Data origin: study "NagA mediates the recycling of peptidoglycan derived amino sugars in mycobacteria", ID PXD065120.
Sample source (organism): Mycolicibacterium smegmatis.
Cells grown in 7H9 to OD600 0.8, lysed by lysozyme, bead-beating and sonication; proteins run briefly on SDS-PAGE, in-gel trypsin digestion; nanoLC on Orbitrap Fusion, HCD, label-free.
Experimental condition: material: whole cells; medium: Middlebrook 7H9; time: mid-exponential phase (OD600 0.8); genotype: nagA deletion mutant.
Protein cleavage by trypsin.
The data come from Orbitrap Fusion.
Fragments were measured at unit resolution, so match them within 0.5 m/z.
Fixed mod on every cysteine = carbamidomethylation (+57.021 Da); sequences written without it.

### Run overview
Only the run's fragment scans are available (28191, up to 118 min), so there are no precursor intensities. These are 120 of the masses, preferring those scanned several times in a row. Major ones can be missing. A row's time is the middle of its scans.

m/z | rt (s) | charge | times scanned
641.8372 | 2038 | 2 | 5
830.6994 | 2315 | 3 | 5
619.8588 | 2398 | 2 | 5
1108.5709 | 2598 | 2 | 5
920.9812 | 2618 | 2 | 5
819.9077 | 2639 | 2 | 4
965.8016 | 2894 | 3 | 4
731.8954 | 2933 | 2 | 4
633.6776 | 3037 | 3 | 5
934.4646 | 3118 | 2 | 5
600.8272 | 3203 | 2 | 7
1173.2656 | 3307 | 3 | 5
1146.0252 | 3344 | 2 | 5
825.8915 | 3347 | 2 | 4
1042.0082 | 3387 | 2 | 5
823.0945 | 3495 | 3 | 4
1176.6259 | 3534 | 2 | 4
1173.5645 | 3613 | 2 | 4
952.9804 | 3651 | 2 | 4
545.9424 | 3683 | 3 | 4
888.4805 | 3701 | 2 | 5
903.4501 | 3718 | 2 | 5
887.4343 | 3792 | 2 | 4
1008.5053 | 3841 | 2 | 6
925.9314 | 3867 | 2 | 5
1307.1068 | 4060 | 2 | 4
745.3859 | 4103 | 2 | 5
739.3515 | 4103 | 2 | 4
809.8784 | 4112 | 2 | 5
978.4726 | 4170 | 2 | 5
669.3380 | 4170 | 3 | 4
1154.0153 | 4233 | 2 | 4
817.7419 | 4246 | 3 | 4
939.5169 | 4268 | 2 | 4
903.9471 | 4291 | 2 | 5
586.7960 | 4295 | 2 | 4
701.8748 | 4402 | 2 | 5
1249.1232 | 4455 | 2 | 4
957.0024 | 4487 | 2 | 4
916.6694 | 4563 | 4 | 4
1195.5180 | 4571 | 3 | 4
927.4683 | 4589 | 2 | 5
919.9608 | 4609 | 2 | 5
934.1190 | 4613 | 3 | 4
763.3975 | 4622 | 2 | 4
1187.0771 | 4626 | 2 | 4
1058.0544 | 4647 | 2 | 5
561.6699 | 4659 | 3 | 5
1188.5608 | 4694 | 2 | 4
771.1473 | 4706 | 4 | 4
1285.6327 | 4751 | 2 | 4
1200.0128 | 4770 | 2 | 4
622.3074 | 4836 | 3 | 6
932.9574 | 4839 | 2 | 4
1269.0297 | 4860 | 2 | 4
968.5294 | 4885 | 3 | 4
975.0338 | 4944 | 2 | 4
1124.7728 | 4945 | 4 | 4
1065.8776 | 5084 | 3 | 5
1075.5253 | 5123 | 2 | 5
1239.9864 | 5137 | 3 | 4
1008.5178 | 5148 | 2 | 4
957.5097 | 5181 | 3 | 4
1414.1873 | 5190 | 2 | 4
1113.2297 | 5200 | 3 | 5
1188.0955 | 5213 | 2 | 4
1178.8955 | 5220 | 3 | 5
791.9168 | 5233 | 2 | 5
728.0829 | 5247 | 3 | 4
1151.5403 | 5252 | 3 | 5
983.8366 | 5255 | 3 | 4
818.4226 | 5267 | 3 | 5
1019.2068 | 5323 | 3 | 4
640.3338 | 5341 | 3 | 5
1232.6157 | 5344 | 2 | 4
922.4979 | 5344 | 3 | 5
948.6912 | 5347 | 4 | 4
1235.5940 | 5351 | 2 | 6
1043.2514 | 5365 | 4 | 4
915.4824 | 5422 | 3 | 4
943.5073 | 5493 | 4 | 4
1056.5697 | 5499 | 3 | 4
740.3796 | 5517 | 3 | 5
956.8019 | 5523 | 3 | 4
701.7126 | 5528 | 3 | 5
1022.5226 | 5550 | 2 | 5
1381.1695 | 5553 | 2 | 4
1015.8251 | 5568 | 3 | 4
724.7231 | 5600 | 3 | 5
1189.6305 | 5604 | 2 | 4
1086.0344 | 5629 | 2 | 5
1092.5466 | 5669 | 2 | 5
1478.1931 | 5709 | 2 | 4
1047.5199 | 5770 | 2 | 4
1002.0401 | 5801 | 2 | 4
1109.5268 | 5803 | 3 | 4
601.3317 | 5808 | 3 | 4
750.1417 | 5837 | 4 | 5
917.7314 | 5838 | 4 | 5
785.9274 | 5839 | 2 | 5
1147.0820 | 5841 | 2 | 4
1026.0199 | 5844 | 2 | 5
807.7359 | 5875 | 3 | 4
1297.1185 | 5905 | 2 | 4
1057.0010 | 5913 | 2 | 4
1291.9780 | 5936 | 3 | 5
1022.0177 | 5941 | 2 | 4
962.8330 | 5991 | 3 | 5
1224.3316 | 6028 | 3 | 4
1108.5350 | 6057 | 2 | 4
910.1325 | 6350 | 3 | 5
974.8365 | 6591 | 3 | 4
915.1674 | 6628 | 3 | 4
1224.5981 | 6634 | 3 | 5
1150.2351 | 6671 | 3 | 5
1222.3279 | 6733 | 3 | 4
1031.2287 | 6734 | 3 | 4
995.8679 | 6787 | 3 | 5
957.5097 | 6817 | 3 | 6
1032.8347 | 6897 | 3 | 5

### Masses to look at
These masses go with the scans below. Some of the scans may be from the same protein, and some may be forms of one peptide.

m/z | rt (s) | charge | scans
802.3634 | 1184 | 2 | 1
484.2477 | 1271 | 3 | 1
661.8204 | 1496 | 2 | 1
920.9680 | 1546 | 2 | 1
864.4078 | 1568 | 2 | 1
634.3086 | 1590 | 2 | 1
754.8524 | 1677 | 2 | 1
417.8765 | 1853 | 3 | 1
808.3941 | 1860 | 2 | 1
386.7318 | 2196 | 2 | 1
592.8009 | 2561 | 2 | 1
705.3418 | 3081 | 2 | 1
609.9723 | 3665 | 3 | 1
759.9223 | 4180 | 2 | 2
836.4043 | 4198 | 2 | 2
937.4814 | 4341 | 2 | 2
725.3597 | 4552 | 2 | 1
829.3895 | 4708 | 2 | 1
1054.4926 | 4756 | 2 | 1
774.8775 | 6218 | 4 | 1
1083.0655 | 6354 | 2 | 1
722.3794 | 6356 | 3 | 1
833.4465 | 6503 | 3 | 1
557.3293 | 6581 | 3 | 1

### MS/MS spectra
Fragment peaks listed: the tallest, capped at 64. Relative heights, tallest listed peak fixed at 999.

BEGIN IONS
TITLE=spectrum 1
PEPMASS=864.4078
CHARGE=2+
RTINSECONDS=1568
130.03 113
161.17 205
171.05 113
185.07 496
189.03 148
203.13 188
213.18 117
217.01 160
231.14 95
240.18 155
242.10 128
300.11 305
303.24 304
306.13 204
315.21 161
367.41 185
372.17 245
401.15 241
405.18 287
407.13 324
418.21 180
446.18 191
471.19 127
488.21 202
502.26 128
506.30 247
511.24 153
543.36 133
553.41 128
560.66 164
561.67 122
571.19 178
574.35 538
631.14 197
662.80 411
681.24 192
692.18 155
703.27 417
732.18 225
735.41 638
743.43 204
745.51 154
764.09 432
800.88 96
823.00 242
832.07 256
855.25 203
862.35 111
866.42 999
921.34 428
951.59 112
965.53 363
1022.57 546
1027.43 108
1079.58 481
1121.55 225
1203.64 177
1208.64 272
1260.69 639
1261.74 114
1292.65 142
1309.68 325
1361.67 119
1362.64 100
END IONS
Assignment: TSETTENVYEGVDRK
Reliability: firm, 99%
Fragment assignments:
ion	m/z
y(2)	303.24
y(3)	418.21
y(5)	574.35
y(6)	703.27
y(7)	866.42
y(8)	965.53
y(9)	1079.58
y(10)	1208.64
y(11)	1309.68
b(2)	189.03
b(8)	862.35
y(1)-NH3	130.03
b(2)-H2O	171.05
b(3)-H2O	300.11
b(4)-H2O	401.15
b(5)-H2O	502.26
a(2)	161.17
y(11)-NH3 or b(12)-H2O	1292.65
prec-H2O++	855.25

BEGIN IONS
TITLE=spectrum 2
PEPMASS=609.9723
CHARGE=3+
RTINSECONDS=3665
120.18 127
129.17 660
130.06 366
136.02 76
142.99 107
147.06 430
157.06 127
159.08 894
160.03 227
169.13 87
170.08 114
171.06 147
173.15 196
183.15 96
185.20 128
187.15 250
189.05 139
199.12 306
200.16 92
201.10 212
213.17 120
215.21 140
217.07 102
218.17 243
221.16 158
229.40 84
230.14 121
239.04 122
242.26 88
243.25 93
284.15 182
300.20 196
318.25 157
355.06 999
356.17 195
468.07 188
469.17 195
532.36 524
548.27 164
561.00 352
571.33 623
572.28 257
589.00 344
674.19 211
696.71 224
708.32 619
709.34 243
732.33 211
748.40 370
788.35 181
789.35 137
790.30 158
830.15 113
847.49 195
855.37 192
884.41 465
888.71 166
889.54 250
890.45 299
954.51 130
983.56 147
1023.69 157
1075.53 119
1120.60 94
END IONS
Assignment: RWLDHPEELSEAFAK
Reliability: firm, 99%
Fragment assignments:
ion	m/z
y(1)	147.06
y(2)	218.17
y(3)++	183.15
y(9)	1023.69
y(10)	1120.60
y(10)++	561.00
b(4)	571.33
b(5)	708.32
b(7)++	468.07
b(8)++	532.36
b(9)++	589.00
b(11)++	696.71
b(12)++	732.33
y(2)-NH3	201.10
y(5)-NH3	548.27
b(6)-NH3	788.35
a(1) or y(1)-H2O	129.17
imm. F	120.18
imm. W	159.08
b(4) M+1	572.28
b(5) M+1	709.34

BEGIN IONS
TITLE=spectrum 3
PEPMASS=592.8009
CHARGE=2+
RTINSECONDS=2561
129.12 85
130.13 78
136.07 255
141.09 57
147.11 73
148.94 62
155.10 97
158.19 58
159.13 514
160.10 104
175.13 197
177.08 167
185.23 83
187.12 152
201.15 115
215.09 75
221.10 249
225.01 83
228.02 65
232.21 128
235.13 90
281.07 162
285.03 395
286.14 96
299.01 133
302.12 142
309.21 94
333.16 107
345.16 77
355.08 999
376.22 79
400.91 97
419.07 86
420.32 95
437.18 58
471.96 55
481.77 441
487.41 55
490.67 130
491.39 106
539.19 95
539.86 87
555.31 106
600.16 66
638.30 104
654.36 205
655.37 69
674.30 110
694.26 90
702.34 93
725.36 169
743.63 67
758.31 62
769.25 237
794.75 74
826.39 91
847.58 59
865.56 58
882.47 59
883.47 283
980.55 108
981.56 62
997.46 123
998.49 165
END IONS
Assignment: GFPGTSVYGATK
Reliability: firm, 99%
Fragment assignments:
ion	m/z
y(1)	147.11
y(4)	376.22
y(5)	539.19
y(6)	638.30
y(7)	725.36
y(8)	826.39
y(9)	883.47
y(10)	980.55
y(10)++	490.67
b(3)	302.12
y(1)-H2O	129.12
y(9)-H2O	865.56
y(10)-H2O++	481.77
b(2)-H2O	187.12
a(2)	177.08
imm. Y	136.07
y(10) M+1	981.56

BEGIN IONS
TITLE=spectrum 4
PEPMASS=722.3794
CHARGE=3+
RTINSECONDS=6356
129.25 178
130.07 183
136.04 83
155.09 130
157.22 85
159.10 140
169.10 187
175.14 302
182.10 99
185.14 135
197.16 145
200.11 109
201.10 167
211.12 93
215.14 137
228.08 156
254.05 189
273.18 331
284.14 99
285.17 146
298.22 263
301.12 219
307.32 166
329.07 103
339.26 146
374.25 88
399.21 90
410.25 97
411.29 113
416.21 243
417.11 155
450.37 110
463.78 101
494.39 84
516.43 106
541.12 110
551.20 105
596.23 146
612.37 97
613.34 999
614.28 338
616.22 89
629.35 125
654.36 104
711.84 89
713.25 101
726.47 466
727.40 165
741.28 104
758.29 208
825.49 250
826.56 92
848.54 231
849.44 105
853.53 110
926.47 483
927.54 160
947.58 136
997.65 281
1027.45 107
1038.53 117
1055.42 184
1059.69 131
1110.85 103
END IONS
Assignment: NWDVNEPAELATVLPVLER
Reliability: firm, 99%
Fragment assignments:
ion	m/z
y(1)	175.14
y(4)	516.43
y(5)	613.34
y(5)++	307.32
y(6)	726.47
y(7)	825.49
y(9)	997.65
b(2)	301.12
b(3)	416.21
b(5)	629.35
b(6)	758.29
b(9)	1055.42
b(6)-NH3	741.28
a(2)	273.18
y(3)-H2O or b(3)-NH3	399.21
y(8)++ or b(8)++	463.78
y(8) or b(8)	926.47
imm. W	159.10
y(5) M+1	614.28
y(6) M+1	727.40
y(7) M+1	826.56

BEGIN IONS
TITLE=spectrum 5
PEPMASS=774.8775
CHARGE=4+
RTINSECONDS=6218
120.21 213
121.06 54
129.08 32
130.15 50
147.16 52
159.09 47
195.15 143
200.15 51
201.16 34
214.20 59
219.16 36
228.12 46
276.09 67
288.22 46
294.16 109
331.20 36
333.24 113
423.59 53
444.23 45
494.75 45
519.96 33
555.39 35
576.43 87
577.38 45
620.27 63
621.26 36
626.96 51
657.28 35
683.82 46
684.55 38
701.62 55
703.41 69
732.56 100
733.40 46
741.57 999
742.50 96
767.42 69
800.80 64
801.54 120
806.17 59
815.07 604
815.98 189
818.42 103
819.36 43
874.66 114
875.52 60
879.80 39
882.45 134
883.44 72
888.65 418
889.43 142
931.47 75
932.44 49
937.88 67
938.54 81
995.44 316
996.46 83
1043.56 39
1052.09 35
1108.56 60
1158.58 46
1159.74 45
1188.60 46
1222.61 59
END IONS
Assignment: HGVFTDRPGALTNDFFVNLLDM(ox)GTEWK
Reliability: firm, 99%
Fragment assignments:
ion	m/z
y(1)	147.16
y(2)	333.24
y(5)	620.27
y(6)	767.42
y(7)	882.45
y(8)	995.44
y(9)	1108.56
y(10)	1222.61
b(2)	195.15
b(3)	294.16
b(6)	657.28
b(10)++	519.96
b(11)++	576.43
b(12)++	626.96
b(13)++	683.82
b(14)++	741.57
b(15)++	815.07
b(16)++	888.65
y(1)-NH3	130.15
y(3)-H2O	444.23
b(3)-H2O	276.09
b(14)-H2O++	732.56
imm. F	120.21
imm. W	159.09
y(7) M+1	883.44
y(8) M+1	996.46

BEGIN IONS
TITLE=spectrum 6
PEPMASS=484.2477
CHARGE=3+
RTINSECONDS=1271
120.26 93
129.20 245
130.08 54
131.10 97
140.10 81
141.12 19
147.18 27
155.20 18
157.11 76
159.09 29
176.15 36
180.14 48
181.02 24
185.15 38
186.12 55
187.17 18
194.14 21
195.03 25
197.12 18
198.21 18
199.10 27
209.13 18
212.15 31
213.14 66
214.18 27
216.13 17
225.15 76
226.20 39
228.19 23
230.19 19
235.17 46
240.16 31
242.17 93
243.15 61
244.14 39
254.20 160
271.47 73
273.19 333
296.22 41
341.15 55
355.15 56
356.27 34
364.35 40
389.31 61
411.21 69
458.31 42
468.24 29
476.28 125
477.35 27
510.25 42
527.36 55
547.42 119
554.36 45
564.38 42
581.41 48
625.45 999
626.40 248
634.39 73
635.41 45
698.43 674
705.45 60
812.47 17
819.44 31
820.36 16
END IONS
Assignment: IQQDFNASASGGKK
Reliability: firm, 99%
Fragment assignments:
ion	m/z
y(1)	147.18
y(4)	389.31
y(5)	476.28
y(6)	547.42
y(7)	634.39
y(8)	705.45
y(9)	819.44
b(2)	242.17
y(5)-H2O	458.31
b(2)-NH3	225.15
b(4)-NH3	468.24
y(1)-H2O or y(2)-H2O++	129.20
imm. F	120.26
y(5) M+1	477.35
y(9) M+1	820.36

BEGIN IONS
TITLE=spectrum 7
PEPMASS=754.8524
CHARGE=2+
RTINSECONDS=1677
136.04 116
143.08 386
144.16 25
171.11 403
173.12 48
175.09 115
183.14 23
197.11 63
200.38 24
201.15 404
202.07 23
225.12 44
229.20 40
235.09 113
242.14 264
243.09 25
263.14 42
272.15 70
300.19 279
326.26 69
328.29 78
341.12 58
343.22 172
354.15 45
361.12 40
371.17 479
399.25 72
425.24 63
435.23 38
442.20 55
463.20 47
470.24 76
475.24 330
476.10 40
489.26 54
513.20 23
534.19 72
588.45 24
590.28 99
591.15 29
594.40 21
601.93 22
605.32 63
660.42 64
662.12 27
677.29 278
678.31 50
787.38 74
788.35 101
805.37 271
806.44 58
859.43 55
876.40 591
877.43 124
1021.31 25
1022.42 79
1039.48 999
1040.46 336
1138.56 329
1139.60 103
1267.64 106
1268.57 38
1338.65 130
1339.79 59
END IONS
Assignment: AVAEVYAQSDNGER
Reliability: firm, 99%
Fragment assignments:
ion	m/z
y(1)	175.09
y(3)	361.12
y(4)	475.24
y(5)	590.28
y(6)	677.29
y(7)	805.37
y(8)	876.40
y(9)	1039.48
y(10)	1138.56
y(11)	1267.64
y(12)	1338.65
b(2)	171.11
b(3)	242.14
b(4)	371.17
b(5)	470.24
y(7)-H2O	787.38
y(7)-NH3	788.35
y(8)-NH3	859.43
y(9)-NH3	1022.42
b(3)-NH3	225.12
b(4)-NH3	354.15
a(2)	143.08
a(5)	442.20
a(6)	605.32
a(4) or y(3)-H2O	343.22
imm. Y	136.04
y(4) M+1	476.10
y(5) M+1	591.15
y(6) M+1	678.31
y(7) M+1	806.44
y(8) M+1	877.43
y(9) M+1	1040.46
y(10) M+1	1139.60
y(11) M+1	1268.57
y(12) M+1	1339.79

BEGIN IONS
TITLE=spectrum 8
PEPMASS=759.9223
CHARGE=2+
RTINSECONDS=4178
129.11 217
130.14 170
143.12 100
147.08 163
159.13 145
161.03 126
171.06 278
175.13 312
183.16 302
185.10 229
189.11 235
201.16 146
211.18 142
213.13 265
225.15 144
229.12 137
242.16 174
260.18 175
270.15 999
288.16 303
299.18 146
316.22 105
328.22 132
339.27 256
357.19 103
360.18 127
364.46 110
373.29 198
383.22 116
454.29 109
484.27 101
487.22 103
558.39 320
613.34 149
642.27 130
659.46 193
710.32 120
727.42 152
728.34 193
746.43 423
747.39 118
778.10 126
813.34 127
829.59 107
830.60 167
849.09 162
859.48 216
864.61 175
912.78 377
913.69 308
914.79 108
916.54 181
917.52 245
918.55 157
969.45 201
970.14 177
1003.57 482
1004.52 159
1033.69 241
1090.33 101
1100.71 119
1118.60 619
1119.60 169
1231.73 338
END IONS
Assignment: STVLDSGLSTGQLIK
Reliability: firm, 99%
Fragment assignments:
ion	m/z
y(1)	147.08
y(3)	373.29
y(5)	558.39
y(6)	659.46
y(7)	746.43
y(8)	859.48
y(9)	916.54
y(10)	1003.57
y(11)	1118.60
y(12)	1231.73
b(2)	189.11
b(3)	288.16
y(1)-H2O	129.11
y(2)-H2O	242.16
y(4)-NH3	484.27
b(2)-H2O	171.06
b(3)-H2O	270.15
b(4)-H2O	383.22
b(7)-H2O	642.27
a(2)	161.03
y(2) or a(3)	260.18
y(7) M+1	747.39
y(10) M+1	1004.52
y(11) M+1	1119.60

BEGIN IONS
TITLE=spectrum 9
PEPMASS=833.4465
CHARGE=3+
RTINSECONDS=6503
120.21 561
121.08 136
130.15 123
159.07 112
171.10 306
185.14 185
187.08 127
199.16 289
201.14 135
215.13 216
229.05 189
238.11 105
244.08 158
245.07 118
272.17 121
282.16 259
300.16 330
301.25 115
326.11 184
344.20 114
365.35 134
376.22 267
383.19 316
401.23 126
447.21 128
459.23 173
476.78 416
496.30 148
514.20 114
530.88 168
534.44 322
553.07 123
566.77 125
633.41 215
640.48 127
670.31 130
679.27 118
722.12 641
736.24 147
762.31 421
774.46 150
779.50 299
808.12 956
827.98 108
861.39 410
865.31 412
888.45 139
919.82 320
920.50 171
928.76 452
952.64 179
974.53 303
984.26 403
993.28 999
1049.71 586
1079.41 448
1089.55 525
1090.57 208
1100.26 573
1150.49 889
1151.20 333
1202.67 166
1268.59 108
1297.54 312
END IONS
Assignment: TPTTLEQLGDFIDDVAAGLPLRR
Reliability: good, 90%
Fragment assignments:
ion	m/z
y(9)	952.64
y(9)++	476.78
y(10)++	534.44
y(13)++	722.12
y(14)++	779.50
y(15)++	808.12
y(17)++	928.76
y(18)++	993.28
y(19)++	1049.71
y(20)++	1100.26
y(21)++	1150.49
b(2)	199.16
b(3)	300.16
b(4)	401.23
b(5)	514.20
b(3)-H2O	282.16
b(4)-H2O	383.19
b(5)-H2O	496.30
a(2)	171.10
a(3)	272.17
imm. F	120.21

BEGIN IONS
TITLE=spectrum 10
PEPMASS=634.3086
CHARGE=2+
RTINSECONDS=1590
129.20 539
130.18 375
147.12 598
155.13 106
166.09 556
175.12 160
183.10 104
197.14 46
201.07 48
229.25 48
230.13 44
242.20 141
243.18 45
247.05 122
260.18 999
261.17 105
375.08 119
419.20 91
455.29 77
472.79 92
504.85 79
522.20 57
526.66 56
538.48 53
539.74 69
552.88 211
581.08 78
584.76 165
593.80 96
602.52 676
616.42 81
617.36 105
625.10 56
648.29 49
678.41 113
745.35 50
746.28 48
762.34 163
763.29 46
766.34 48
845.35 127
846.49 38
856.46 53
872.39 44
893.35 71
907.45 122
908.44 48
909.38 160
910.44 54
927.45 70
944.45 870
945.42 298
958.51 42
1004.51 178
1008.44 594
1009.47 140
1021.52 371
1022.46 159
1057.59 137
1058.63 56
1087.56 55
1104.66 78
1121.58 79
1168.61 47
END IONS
Assignment: VM(ox)NNDRFDLK
Reliability: firm, 99%
Fragment assignments:
ion	m/z
y(1)	147.12
y(2)	260.18
y(3)	375.08
y(4)	522.20
y(5)	678.41
y(7)	907.45
y(8)	1021.52
y(9)	1168.61
y(9)++	584.76
b(2)	247.05
b(6)	746.28
b(7)	893.35
b(8)	1008.44
b(9)	1121.58
y(1)-H2O	129.20
y(2)-H2O	242.20
y(8)-NH3	1004.51
y(7) M+1	908.44
b(8) M+1	1009.47
y(8) M+1	1022.46

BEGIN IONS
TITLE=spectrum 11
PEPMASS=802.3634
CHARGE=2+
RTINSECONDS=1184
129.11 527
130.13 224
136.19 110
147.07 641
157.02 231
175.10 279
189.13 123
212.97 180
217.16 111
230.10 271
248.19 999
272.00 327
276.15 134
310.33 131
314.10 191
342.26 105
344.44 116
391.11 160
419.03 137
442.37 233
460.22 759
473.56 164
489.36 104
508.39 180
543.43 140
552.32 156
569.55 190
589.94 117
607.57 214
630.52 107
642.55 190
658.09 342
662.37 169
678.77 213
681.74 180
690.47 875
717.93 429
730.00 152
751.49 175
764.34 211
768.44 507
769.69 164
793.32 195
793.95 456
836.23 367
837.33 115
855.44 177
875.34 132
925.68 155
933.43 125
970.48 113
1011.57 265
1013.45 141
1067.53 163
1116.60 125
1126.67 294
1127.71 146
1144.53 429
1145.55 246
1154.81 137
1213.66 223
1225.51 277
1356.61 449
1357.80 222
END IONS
Assignment: SSDTSDSRPPNPDTK
Reliability: firm, 99%
Fragment assignments:
ion	m/z
y(2)	248.19
y(7)	768.44
y(9)	1011.57
y(10)	1126.67
y(11)	1213.66
y(11)++	607.57
y(12)++	658.09
b(2)	175.10
b(4)	391.11
b(8)	836.23
b(9)	933.43
b(11)	1144.53
b(13)	1356.61
y(1)-H2O	129.11
b(2)-H2O	157.02
b(10)-NH3	1013.45
a(2) or y(1)	147.07
y(4) or b(5)-H2O	460.22
prec-H2O++	793.32
b(8) M+1	837.33
y(10) M+1	1127.71
b(11) M+1	1145.55
b(13) M+1	1357.80

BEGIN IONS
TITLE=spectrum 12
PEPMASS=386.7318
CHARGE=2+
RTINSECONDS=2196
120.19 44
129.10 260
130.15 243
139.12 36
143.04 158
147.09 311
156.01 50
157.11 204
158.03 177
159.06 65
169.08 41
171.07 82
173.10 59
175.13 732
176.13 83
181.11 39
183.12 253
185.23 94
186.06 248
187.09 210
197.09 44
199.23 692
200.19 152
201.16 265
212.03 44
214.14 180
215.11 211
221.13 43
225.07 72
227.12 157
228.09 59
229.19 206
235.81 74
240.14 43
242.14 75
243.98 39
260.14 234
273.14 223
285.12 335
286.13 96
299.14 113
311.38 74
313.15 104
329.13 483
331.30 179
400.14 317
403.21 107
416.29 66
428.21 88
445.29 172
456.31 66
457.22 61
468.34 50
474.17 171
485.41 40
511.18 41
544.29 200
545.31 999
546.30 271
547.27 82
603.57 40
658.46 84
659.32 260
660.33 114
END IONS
Assignment: LDVNALK
Reliability: firm, 99%
Fragment assignments:
ion	m/z
y(1)	147.09
y(2)	260.14
y(3)	331.30
y(4)	445.29
y(5)	544.29
y(6)	659.32
b(2)	229.19
y(1)-H2O	129.10
y(2)-H2O	242.14
y(4)-NH3	428.21
a(2)	201.16
y(6) M+1	660.33

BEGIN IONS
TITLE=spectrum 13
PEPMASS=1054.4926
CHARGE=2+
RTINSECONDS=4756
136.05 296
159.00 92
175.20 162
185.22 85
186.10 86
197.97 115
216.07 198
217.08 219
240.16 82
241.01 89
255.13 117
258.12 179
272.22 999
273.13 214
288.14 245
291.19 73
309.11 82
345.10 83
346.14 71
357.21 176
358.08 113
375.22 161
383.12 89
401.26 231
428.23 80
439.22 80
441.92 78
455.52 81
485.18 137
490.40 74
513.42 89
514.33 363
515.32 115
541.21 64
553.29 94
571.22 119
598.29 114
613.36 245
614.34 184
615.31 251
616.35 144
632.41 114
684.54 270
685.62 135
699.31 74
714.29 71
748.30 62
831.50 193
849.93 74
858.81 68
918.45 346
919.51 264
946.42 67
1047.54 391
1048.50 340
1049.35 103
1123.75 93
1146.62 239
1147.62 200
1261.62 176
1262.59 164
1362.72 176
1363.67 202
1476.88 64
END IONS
Assignment: TDASQENTDVESFAVLEPR
Reliability: firm, 99%
Fragment assignments:
ion	m/z
y(1)	175.20
y(2)	272.22
y(3)	401.26
y(4)	514.33
y(5)	613.36
y(6)	684.54
y(7)	831.50
y(8)	918.45
y(9)	1047.54
y(10)	1146.62
y(11)	1261.62
y(12)	1362.72
y(13)	1476.88
y(17)++	946.42
b(2)	217.08
b(3)	288.14
b(4)	375.22
b(6)	632.41
y(2)-NH3	255.13
b(4)-H2O	357.21
b(5)-H2O	485.18
b(6)-NH3	615.31
y(4) M+1	515.32
y(6) M+1	685.62
y(10) M+1	1147.62
y(11) M+1	1262.59

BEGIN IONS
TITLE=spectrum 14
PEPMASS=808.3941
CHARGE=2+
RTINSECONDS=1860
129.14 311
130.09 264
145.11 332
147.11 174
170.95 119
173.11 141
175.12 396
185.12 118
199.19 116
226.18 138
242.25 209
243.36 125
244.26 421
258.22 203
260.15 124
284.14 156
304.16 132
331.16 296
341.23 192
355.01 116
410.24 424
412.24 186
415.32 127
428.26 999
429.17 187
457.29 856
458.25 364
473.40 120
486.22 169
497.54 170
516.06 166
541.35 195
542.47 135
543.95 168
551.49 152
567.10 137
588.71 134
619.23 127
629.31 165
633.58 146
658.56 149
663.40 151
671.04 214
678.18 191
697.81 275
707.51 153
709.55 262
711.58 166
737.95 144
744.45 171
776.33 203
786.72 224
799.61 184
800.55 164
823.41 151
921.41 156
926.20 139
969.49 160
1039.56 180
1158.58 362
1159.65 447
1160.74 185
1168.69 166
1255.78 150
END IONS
Assignment: TASTSESENPAIPSPK
Reliability: firm, 99%
Fragment assignments:
ion	m/z
y(1)	147.11
y(2)	244.26
y(3)	331.16
y(4)	428.26
y(5)	541.35
y(7)	709.55
y(8)	823.41
y(8)++	412.24
y(10)	1039.56
y(11)	1168.69
b(2)	173.11
b(3)	260.15
y(1)-H2O	129.14
y(2)-H2O	226.18
y(4)-H2O	410.24
a(2)	145.11
prec-H2O++	799.61
y(4) M+1	429.17

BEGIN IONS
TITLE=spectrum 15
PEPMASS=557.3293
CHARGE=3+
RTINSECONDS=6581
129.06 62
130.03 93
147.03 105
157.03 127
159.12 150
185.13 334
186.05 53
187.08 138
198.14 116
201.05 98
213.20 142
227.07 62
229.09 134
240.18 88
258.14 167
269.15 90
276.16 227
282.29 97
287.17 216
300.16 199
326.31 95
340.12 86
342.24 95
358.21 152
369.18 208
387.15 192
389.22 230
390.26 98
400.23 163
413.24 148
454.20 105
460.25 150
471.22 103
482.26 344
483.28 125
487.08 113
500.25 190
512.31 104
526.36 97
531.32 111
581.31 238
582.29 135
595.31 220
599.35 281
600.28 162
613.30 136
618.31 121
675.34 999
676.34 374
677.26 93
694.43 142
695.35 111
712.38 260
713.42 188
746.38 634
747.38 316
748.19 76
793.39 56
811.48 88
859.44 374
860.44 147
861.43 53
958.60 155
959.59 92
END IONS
Assignment: VSLADLIVLAGSAAIEK
Reliability: firm, 99%
Fragment assignments:
ion	m/z
y(1)	147.03
y(2)	276.16
y(3)	389.22
y(4)	460.25
y(5)	531.32
y(6)	618.31
y(7)	675.34
y(8)	746.38
y(9)	859.44
y(10)	958.60
b(2)	187.08
b(3)	300.16
b(6)	599.35
b(7)	712.38
b(8)	811.48
y(1)-H2O	129.06
y(1)-NH3	130.03
y(2)-H2O	258.14
b(6)-H2O	581.31
b(7)-H2O	694.43
b(8)-H2O	793.39
a(2)	159.12
y(7) M+1	676.34
y(8) M+1	747.38
y(9) M+1	860.44
y(10) M+1	959.59

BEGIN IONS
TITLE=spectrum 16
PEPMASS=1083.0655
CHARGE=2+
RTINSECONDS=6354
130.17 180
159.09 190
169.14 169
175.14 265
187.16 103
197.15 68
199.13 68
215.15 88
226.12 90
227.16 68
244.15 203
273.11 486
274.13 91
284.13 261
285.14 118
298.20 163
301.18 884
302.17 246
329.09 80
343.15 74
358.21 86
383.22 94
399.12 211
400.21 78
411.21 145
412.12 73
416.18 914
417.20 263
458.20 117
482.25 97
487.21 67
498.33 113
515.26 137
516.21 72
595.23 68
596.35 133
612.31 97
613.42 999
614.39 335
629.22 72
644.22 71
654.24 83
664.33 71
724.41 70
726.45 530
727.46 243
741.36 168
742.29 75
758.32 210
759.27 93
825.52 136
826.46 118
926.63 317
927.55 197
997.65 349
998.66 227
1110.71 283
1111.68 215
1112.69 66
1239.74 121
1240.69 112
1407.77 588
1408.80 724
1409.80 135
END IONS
Same neutral mass as scan 4, at another charge and at about the same time. The peaks in common include that scan's b(3), b(5), b(6), y(1), y(5), y(6), y(7) and y(9).
Assignment: NWDVNEPAELATVLPVLER
Reliability: firm, 99%
Fragment assignments:
ion	m/z
y(1)	175.14
y(5)	613.42
y(6)	726.45
y(7)	825.52
y(8)	926.63
y(9)	997.65
y(10)	1110.71
y(11)	1239.74
y(13)	1407.77
b(2)	301.18
b(3)	416.18
b(4)	515.26
b(5)	629.22
b(6)	758.32
y(5)-H2O	595.23
y(5)-NH3	596.35
b(2)-NH3	284.13
b(3)-NH3	399.12
b(5)-NH3	612.31
b(6)-NH3	741.36
a(2)	273.11
a(4)	487.21
y(4)-H2O or b(4)-NH3	498.33
imm. W	159.09
y(5) M+1	614.39
y(6) M+1	727.46
b(6)-NH3 M+1	742.29
b(6) M+1	759.27
y(8) M+1	927.55
y(9) M+1	998.66
y(10) M+1	1111.68
y(11) M+1	1240.69

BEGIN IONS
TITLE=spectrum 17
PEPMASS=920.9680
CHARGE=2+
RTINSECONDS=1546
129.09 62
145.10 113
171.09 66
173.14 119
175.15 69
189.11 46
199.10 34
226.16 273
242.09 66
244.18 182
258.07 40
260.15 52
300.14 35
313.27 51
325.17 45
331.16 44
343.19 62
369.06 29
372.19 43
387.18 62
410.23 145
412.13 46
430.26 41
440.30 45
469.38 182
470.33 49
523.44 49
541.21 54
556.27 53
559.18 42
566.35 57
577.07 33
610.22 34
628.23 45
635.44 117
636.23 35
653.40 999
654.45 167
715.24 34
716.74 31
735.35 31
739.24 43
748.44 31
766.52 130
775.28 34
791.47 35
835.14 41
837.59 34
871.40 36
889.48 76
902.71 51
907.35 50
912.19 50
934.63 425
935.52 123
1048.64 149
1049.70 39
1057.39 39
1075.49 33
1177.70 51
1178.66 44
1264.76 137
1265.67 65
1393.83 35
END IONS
Against scan 14, this peptide measures about 225.15 Da heavier. The peaks in common include that scan's b(2), b(3) and y(2). Moved by the same mass: scan 14's y(1) to 372.19 (y(3) here), y(3) to 556.27 (y(5) here), y(4) to 653.40 (y(6) here), y(5) to 766.52 (y(7) here), y(7) to 934.63 (y(9) here).
Assignment: TASTSESENPAIPSPKPK
Reliability: firm, 99%
Fragment assignments:
ion	m/z
y(2)	244.18
y(3)	372.19
y(4)	469.38
y(5)	556.27
y(6)	653.40
y(7)	766.52
y(8)	837.59
y(9)	934.63
y(10)	1048.64
y(11)	1177.70
y(12)	1264.76
y(13)	1393.83
y(15)++	791.47
y(16)++	835.14
b(2)	173.14
b(3)	260.15
b(9)	907.35
b(11)	1075.49
y(1)-H2O	129.09
y(2)-H2O	226.16
y(6)-H2O	635.44
y(7)-H2O	748.44
b(3)-H2O	242.09
b(4)-H2O	343.19
b(5)-H2O	430.26
b(6)-H2O	559.18
b(8)-H2O	775.28
b(9)-H2O	889.48
b(11)-H2O	1057.39
a(2)	145.10
prec-H2O++	912.19
y(4) M+1	470.33
y(6) M+1	654.45
y(9) M+1	935.52
y(10) M+1	1049.70
y(11) M+1	1178.66
y(12) M+1	1265.67

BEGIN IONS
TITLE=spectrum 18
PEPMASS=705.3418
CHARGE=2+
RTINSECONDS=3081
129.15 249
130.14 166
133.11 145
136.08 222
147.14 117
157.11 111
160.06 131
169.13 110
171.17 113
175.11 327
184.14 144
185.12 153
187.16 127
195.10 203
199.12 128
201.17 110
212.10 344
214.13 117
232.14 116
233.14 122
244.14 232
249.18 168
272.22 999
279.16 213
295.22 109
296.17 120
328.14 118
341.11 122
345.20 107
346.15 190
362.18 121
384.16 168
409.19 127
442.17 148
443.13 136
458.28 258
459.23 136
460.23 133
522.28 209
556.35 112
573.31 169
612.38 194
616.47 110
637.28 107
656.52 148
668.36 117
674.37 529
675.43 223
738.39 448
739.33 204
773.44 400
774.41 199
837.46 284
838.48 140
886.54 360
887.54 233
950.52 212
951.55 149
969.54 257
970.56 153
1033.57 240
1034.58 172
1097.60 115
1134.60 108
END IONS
Assignment: NPTM(ox)LVTDISM(ox)R
Reliability: firm, 99%
Fragment assignments:
ion	m/z
y(1)	175.11
y(3)	409.19
y(4)	522.28
y(5)	637.28
y(6)	738.39
y(7)	837.46
y(8)	950.52
y(9)	1097.60
b(2)	212.10
b(4)	460.23
b(5)	573.31
b(7)	773.44
y(1)-H2O	157.11
b(2)-NH3	195.10
b(3)-H2O	295.22
b(3)-NH3	296.17
b(4)-H2O	442.17
b(5)-NH3	556.35
a(2)	184.14
y(6) M+1	739.33
b(7) M+1	774.41
y(7) M+1	838.48
y(8) M+1	951.55

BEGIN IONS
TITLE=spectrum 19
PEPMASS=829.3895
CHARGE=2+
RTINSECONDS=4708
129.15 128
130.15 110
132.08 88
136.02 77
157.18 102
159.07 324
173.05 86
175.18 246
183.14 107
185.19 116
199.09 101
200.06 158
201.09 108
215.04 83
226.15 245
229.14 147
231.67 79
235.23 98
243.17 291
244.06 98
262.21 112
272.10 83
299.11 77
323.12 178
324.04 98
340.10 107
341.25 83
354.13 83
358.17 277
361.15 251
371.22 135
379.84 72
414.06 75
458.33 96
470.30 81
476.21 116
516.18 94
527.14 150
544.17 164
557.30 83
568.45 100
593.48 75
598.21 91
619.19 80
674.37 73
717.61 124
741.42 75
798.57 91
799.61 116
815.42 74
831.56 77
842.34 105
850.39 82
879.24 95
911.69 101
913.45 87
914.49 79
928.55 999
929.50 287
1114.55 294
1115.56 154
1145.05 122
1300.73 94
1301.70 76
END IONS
Assignment: NQDWWPNQIDVSR
Reliability: firm, 99%
Fragment assignments:
ion	m/z
y(1)	175.18
y(2)	262.21
y(3)	361.15
y(4)	476.21
y(7)	831.56
y(8)	928.55
y(9)	1114.55
y(10)	1300.73
b(2)	243.17
b(3)	358.17
b(4)	544.17
y(1)-H2O	157.18
b(2)-NH3	226.15
b(3)-H2O	340.10
b(4)-NH3	527.14
a(4)	516.18
a(7)	913.45
imm. W	159.07
y(8) M+1	929.50
y(9) M+1	1115.56
y(10) M+1	1301.70

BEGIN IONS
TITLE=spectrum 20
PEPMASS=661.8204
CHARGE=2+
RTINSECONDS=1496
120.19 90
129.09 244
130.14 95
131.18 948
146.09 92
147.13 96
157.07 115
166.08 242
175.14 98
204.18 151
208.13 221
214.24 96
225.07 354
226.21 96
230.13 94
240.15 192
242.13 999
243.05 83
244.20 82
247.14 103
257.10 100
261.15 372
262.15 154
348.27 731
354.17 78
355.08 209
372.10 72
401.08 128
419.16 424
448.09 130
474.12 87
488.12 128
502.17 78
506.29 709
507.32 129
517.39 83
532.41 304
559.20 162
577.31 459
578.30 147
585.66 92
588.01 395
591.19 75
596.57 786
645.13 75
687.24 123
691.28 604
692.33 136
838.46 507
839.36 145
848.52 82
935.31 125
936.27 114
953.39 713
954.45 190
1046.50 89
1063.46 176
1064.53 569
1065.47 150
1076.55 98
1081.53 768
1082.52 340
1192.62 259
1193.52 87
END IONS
Against scan 6, this peptide measures about 128.10 Da lighter. Shared peaks include that scan's b(2) and y(1). Moved by the same mass: that scan's y(4) to 261.15 (y(3) here), y(5) to 348.27 (y(4) here), y(6) to 419.16 (y(5) here), y(7) to 506.29 (y(6) here), y(8) to 577.31 (y(7) here).
Assignment: IQQDFNASASGGK
Reliability: firm, 99%
Fragment assignments:
ion	m/z
y(1)	147.13
y(2)	204.18
y(3)	261.15
y(4)	348.27
y(5)	419.16
y(6)	506.29
y(7)	577.31
y(8)	691.28
y(9)	838.46
y(10)	953.39
y(11)	1081.53
b(2)	242.13
y(1)-H2O	129.09
y(11)-H2O	1063.46
b(2)-NH3	225.07
a(2)	214.24
imm. F	120.19
y(6) M+1	507.32
y(7) M+1	578.30
y(8) M+1	692.33
y(9) M+1	839.36
y(10) M+1	954.45
y(11) M+1	1082.52

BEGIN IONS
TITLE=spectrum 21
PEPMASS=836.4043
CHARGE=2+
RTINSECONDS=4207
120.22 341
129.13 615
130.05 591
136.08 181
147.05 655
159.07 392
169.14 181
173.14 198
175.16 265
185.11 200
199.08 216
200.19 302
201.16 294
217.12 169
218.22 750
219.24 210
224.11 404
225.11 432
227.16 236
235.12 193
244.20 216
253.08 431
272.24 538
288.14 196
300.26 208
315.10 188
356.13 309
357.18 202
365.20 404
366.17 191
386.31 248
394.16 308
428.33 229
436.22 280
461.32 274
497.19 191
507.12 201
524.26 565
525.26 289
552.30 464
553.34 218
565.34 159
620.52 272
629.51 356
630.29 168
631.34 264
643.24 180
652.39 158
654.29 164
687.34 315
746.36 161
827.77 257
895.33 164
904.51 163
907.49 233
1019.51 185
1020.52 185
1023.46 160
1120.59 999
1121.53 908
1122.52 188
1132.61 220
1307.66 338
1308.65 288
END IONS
Relative to scan 2, this peptide measures about 156.10 Da lighter. Recurring here: scan 2's y(1), y(2), y(9) and y(10). Shifted by that mass, divided by the ion's charge: scan 2's b(5) to 552.30 (b(4) here), b(12)++ to 654.29 (b(11)++ here).
Assignment: WLDHPEELSEAFAK
Reliability: firm, 99%
Fragment assignments:
ion	m/z
y(1)	147.05
y(2)	218.22
y(3)	365.20
y(4)	436.22
y(5)	565.34
y(6)	652.39
y(9)	1023.46
y(10)	1120.59
y(11)++	629.51
b(2)	300.26
b(4)	552.30
b(7)	907.49
b(8)	1020.52
b(11)	1307.66
b(11)++	654.29
y(1)-H2O	129.13
y(2)-H2O	200.19
y(11)-H2O++	620.52
b(5)-H2O	631.34
a(2)	272.24
a(4)	524.26
prec-H2O++	827.77
imm. F	120.22
b(4) M+1	553.34
b(11) M+1	1308.65

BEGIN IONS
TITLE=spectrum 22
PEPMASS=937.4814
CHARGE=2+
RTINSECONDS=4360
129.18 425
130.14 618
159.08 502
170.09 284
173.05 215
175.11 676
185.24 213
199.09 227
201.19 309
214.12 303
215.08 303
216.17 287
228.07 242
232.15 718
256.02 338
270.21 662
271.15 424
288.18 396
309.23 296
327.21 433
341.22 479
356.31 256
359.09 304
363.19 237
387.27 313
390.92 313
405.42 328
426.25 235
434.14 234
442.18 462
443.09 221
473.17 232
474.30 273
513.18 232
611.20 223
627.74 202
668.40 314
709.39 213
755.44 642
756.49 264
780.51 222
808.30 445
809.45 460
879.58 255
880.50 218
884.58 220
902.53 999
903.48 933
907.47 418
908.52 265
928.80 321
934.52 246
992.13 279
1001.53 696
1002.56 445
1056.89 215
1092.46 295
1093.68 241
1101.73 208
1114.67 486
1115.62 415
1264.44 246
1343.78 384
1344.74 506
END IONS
Assignment: WTATANDLVFGSHSVLR
Reliability: firm, 98%
Fragment assignments:
ion	m/z
y(1)	175.11
y(3)	387.27
y(4)	474.30
y(7)	755.44
y(8)	902.53
y(9)	1001.53
y(10)	1114.67
y(12)	1343.78
b(3)	359.09
y(8)-H2O	884.58
b(3)-H2O	341.22
b(4)-H2O	442.18
b(5)-H2O	513.18
y(2)-H2O or b(2)-H2O	270.21
y(2) or b(2)	288.18
prec-H2O++	928.80
y(7) M+1	756.49
y(9) M+1	1002.56
y(10) M+1	1115.62

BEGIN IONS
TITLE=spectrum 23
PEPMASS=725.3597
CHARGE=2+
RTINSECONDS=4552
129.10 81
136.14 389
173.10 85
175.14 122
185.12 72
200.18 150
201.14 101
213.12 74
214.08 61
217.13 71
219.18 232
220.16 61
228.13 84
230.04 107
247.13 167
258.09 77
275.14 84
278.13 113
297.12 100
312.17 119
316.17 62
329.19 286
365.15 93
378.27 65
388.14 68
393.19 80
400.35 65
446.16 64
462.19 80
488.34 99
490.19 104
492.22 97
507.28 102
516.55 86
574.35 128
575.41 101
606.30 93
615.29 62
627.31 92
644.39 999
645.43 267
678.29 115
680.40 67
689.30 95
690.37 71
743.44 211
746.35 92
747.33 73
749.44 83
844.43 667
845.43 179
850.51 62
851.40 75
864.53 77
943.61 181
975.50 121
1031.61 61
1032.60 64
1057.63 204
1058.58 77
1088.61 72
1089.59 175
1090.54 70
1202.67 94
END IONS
Assignment: DGGYNVTVPFAPGR
Reliability: firm, 99%
Fragment assignments:
ion	m/z
y(1)	175.14
y(3)	329.19
y(4)	400.35
y(6)	644.39
y(7)	743.44
y(8)	844.43
y(9)	943.61
y(10)	1057.63
b(2)	173.10
b(3)	230.04
b(4)	393.19
b(5)	507.28
b(6)	606.30
y(3)-NH3	312.17
y(6)-NH3	627.31
y(11)-H2O	1202.67
b(5)-NH3	490.19
b(7)-H2O	689.30
b(10)-H2O	1032.60
a(4)	365.15
imm. Y	136.14
y(6) M+1	645.43
y(8) M+1	845.43
y(10) M+1	1058.58

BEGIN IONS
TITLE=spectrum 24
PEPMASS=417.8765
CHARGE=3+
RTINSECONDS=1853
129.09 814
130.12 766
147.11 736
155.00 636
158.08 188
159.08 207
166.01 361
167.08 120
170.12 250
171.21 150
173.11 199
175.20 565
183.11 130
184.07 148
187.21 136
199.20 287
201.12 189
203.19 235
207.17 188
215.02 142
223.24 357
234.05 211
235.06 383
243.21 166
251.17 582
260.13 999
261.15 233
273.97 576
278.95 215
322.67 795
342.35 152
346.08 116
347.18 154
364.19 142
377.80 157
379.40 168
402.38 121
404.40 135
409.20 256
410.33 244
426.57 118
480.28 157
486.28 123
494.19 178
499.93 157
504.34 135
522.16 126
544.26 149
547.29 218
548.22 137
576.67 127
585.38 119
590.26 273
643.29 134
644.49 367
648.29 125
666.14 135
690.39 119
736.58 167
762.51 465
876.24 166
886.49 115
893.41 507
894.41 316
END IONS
Against scan 10, the neutral mass is about 15.99 Da lighter. The peaks in common include scan 10's y(1), y(2) and y(4). Shifted by that mass, divided by the ion's charge: scan 10's y(9)++ to 576.67.
Assignment: VMNNDRFDLK
Reliability: good, 90%
Fragment assignments:
ion	m/z
y(1)	147.11
y(2)	260.13
y(4)	522.16
y(9)++	576.67
y(1)-H2O	129.09
y(2)-NH3	243.21
a(2)	203.19

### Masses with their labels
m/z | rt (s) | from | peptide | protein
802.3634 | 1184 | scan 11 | SSDTSDSRPPNPDTK | katG2
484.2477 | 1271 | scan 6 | IQQDFNASASGGKK | katG2
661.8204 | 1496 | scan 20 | IQQDFNASASGGK | katG2
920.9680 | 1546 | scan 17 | TASTSESENPAIPSPKPK | katG2
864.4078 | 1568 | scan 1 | TSETTENVYEGVDRK | katG2
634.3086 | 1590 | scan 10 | VM(ox)NNDRFDLK | katG2
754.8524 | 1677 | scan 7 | AVAEVYAQSDNGER | katG2
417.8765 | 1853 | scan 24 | VMNNDRFDLK | katG2
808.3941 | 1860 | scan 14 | TASTSESENPAIPSPK | katG2
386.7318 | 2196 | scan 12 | LDVNALK | katG2
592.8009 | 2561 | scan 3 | GFPGTSVYGATK | Oxidoreductase, short chain dehydrogenase/reductase family protein (A0R723)
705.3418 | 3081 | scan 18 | NPTM(ox)LVTDISM(ox)R | katG2
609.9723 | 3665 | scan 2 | RWLDHPEELSEAFAK | katG2
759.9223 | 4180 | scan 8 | STVLDSGLSTGQLIK | katG2
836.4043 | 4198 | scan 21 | WLDHPEELSEAFAK | katG2
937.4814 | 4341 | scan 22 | WTATANDLVFGSHSVLR | katG2
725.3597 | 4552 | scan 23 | DGGYNVTVPFAPGR | katG2
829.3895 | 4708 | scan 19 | NQDWWPNQIDVSR | katG2
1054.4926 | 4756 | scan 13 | TDASQENTDVESFAVLEPR | katG2
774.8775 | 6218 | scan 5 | HGVFTDRPGALTNDFFVNLLDM(ox)GTEWK | katG2
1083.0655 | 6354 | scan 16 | NWDVNEPAELATVLPVLER | katG2
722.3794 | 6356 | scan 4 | NWDVNEPAELATVLPVLER | katG2
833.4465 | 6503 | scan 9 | TPTTLEQLGDFIDDVAAGLPLRR | Oxidoreductase, short chain dehydrogenase/reductase family protein (A0R723)
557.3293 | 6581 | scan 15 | VSLADLIVLAGSAAIEK | katG2

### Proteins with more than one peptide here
- Scans 1, 2, 4, 5, 6, 7, 8, 10, 11, 12, 13, 14, 15, 16, 17, 18, 19, 20, 21, 22, 23 and 24: 20 peptides of Catalase-peroxidase 2 (katG2, A0QXX7). These scans cover residues 2-34, 41-53, 77-83, 383-394, 405-419, 468-482, 512-561, 565-597, 650-691, 697-727 and 739-748 of its 748 residues.
- Scans 3 and 9: 2 peptides of Oxidoreductase, short chain dehydrogenase/reductase family protein (MSMEG_6753, A0R723). These scans cover residues 140-151 and 182-204 of its 240 residues.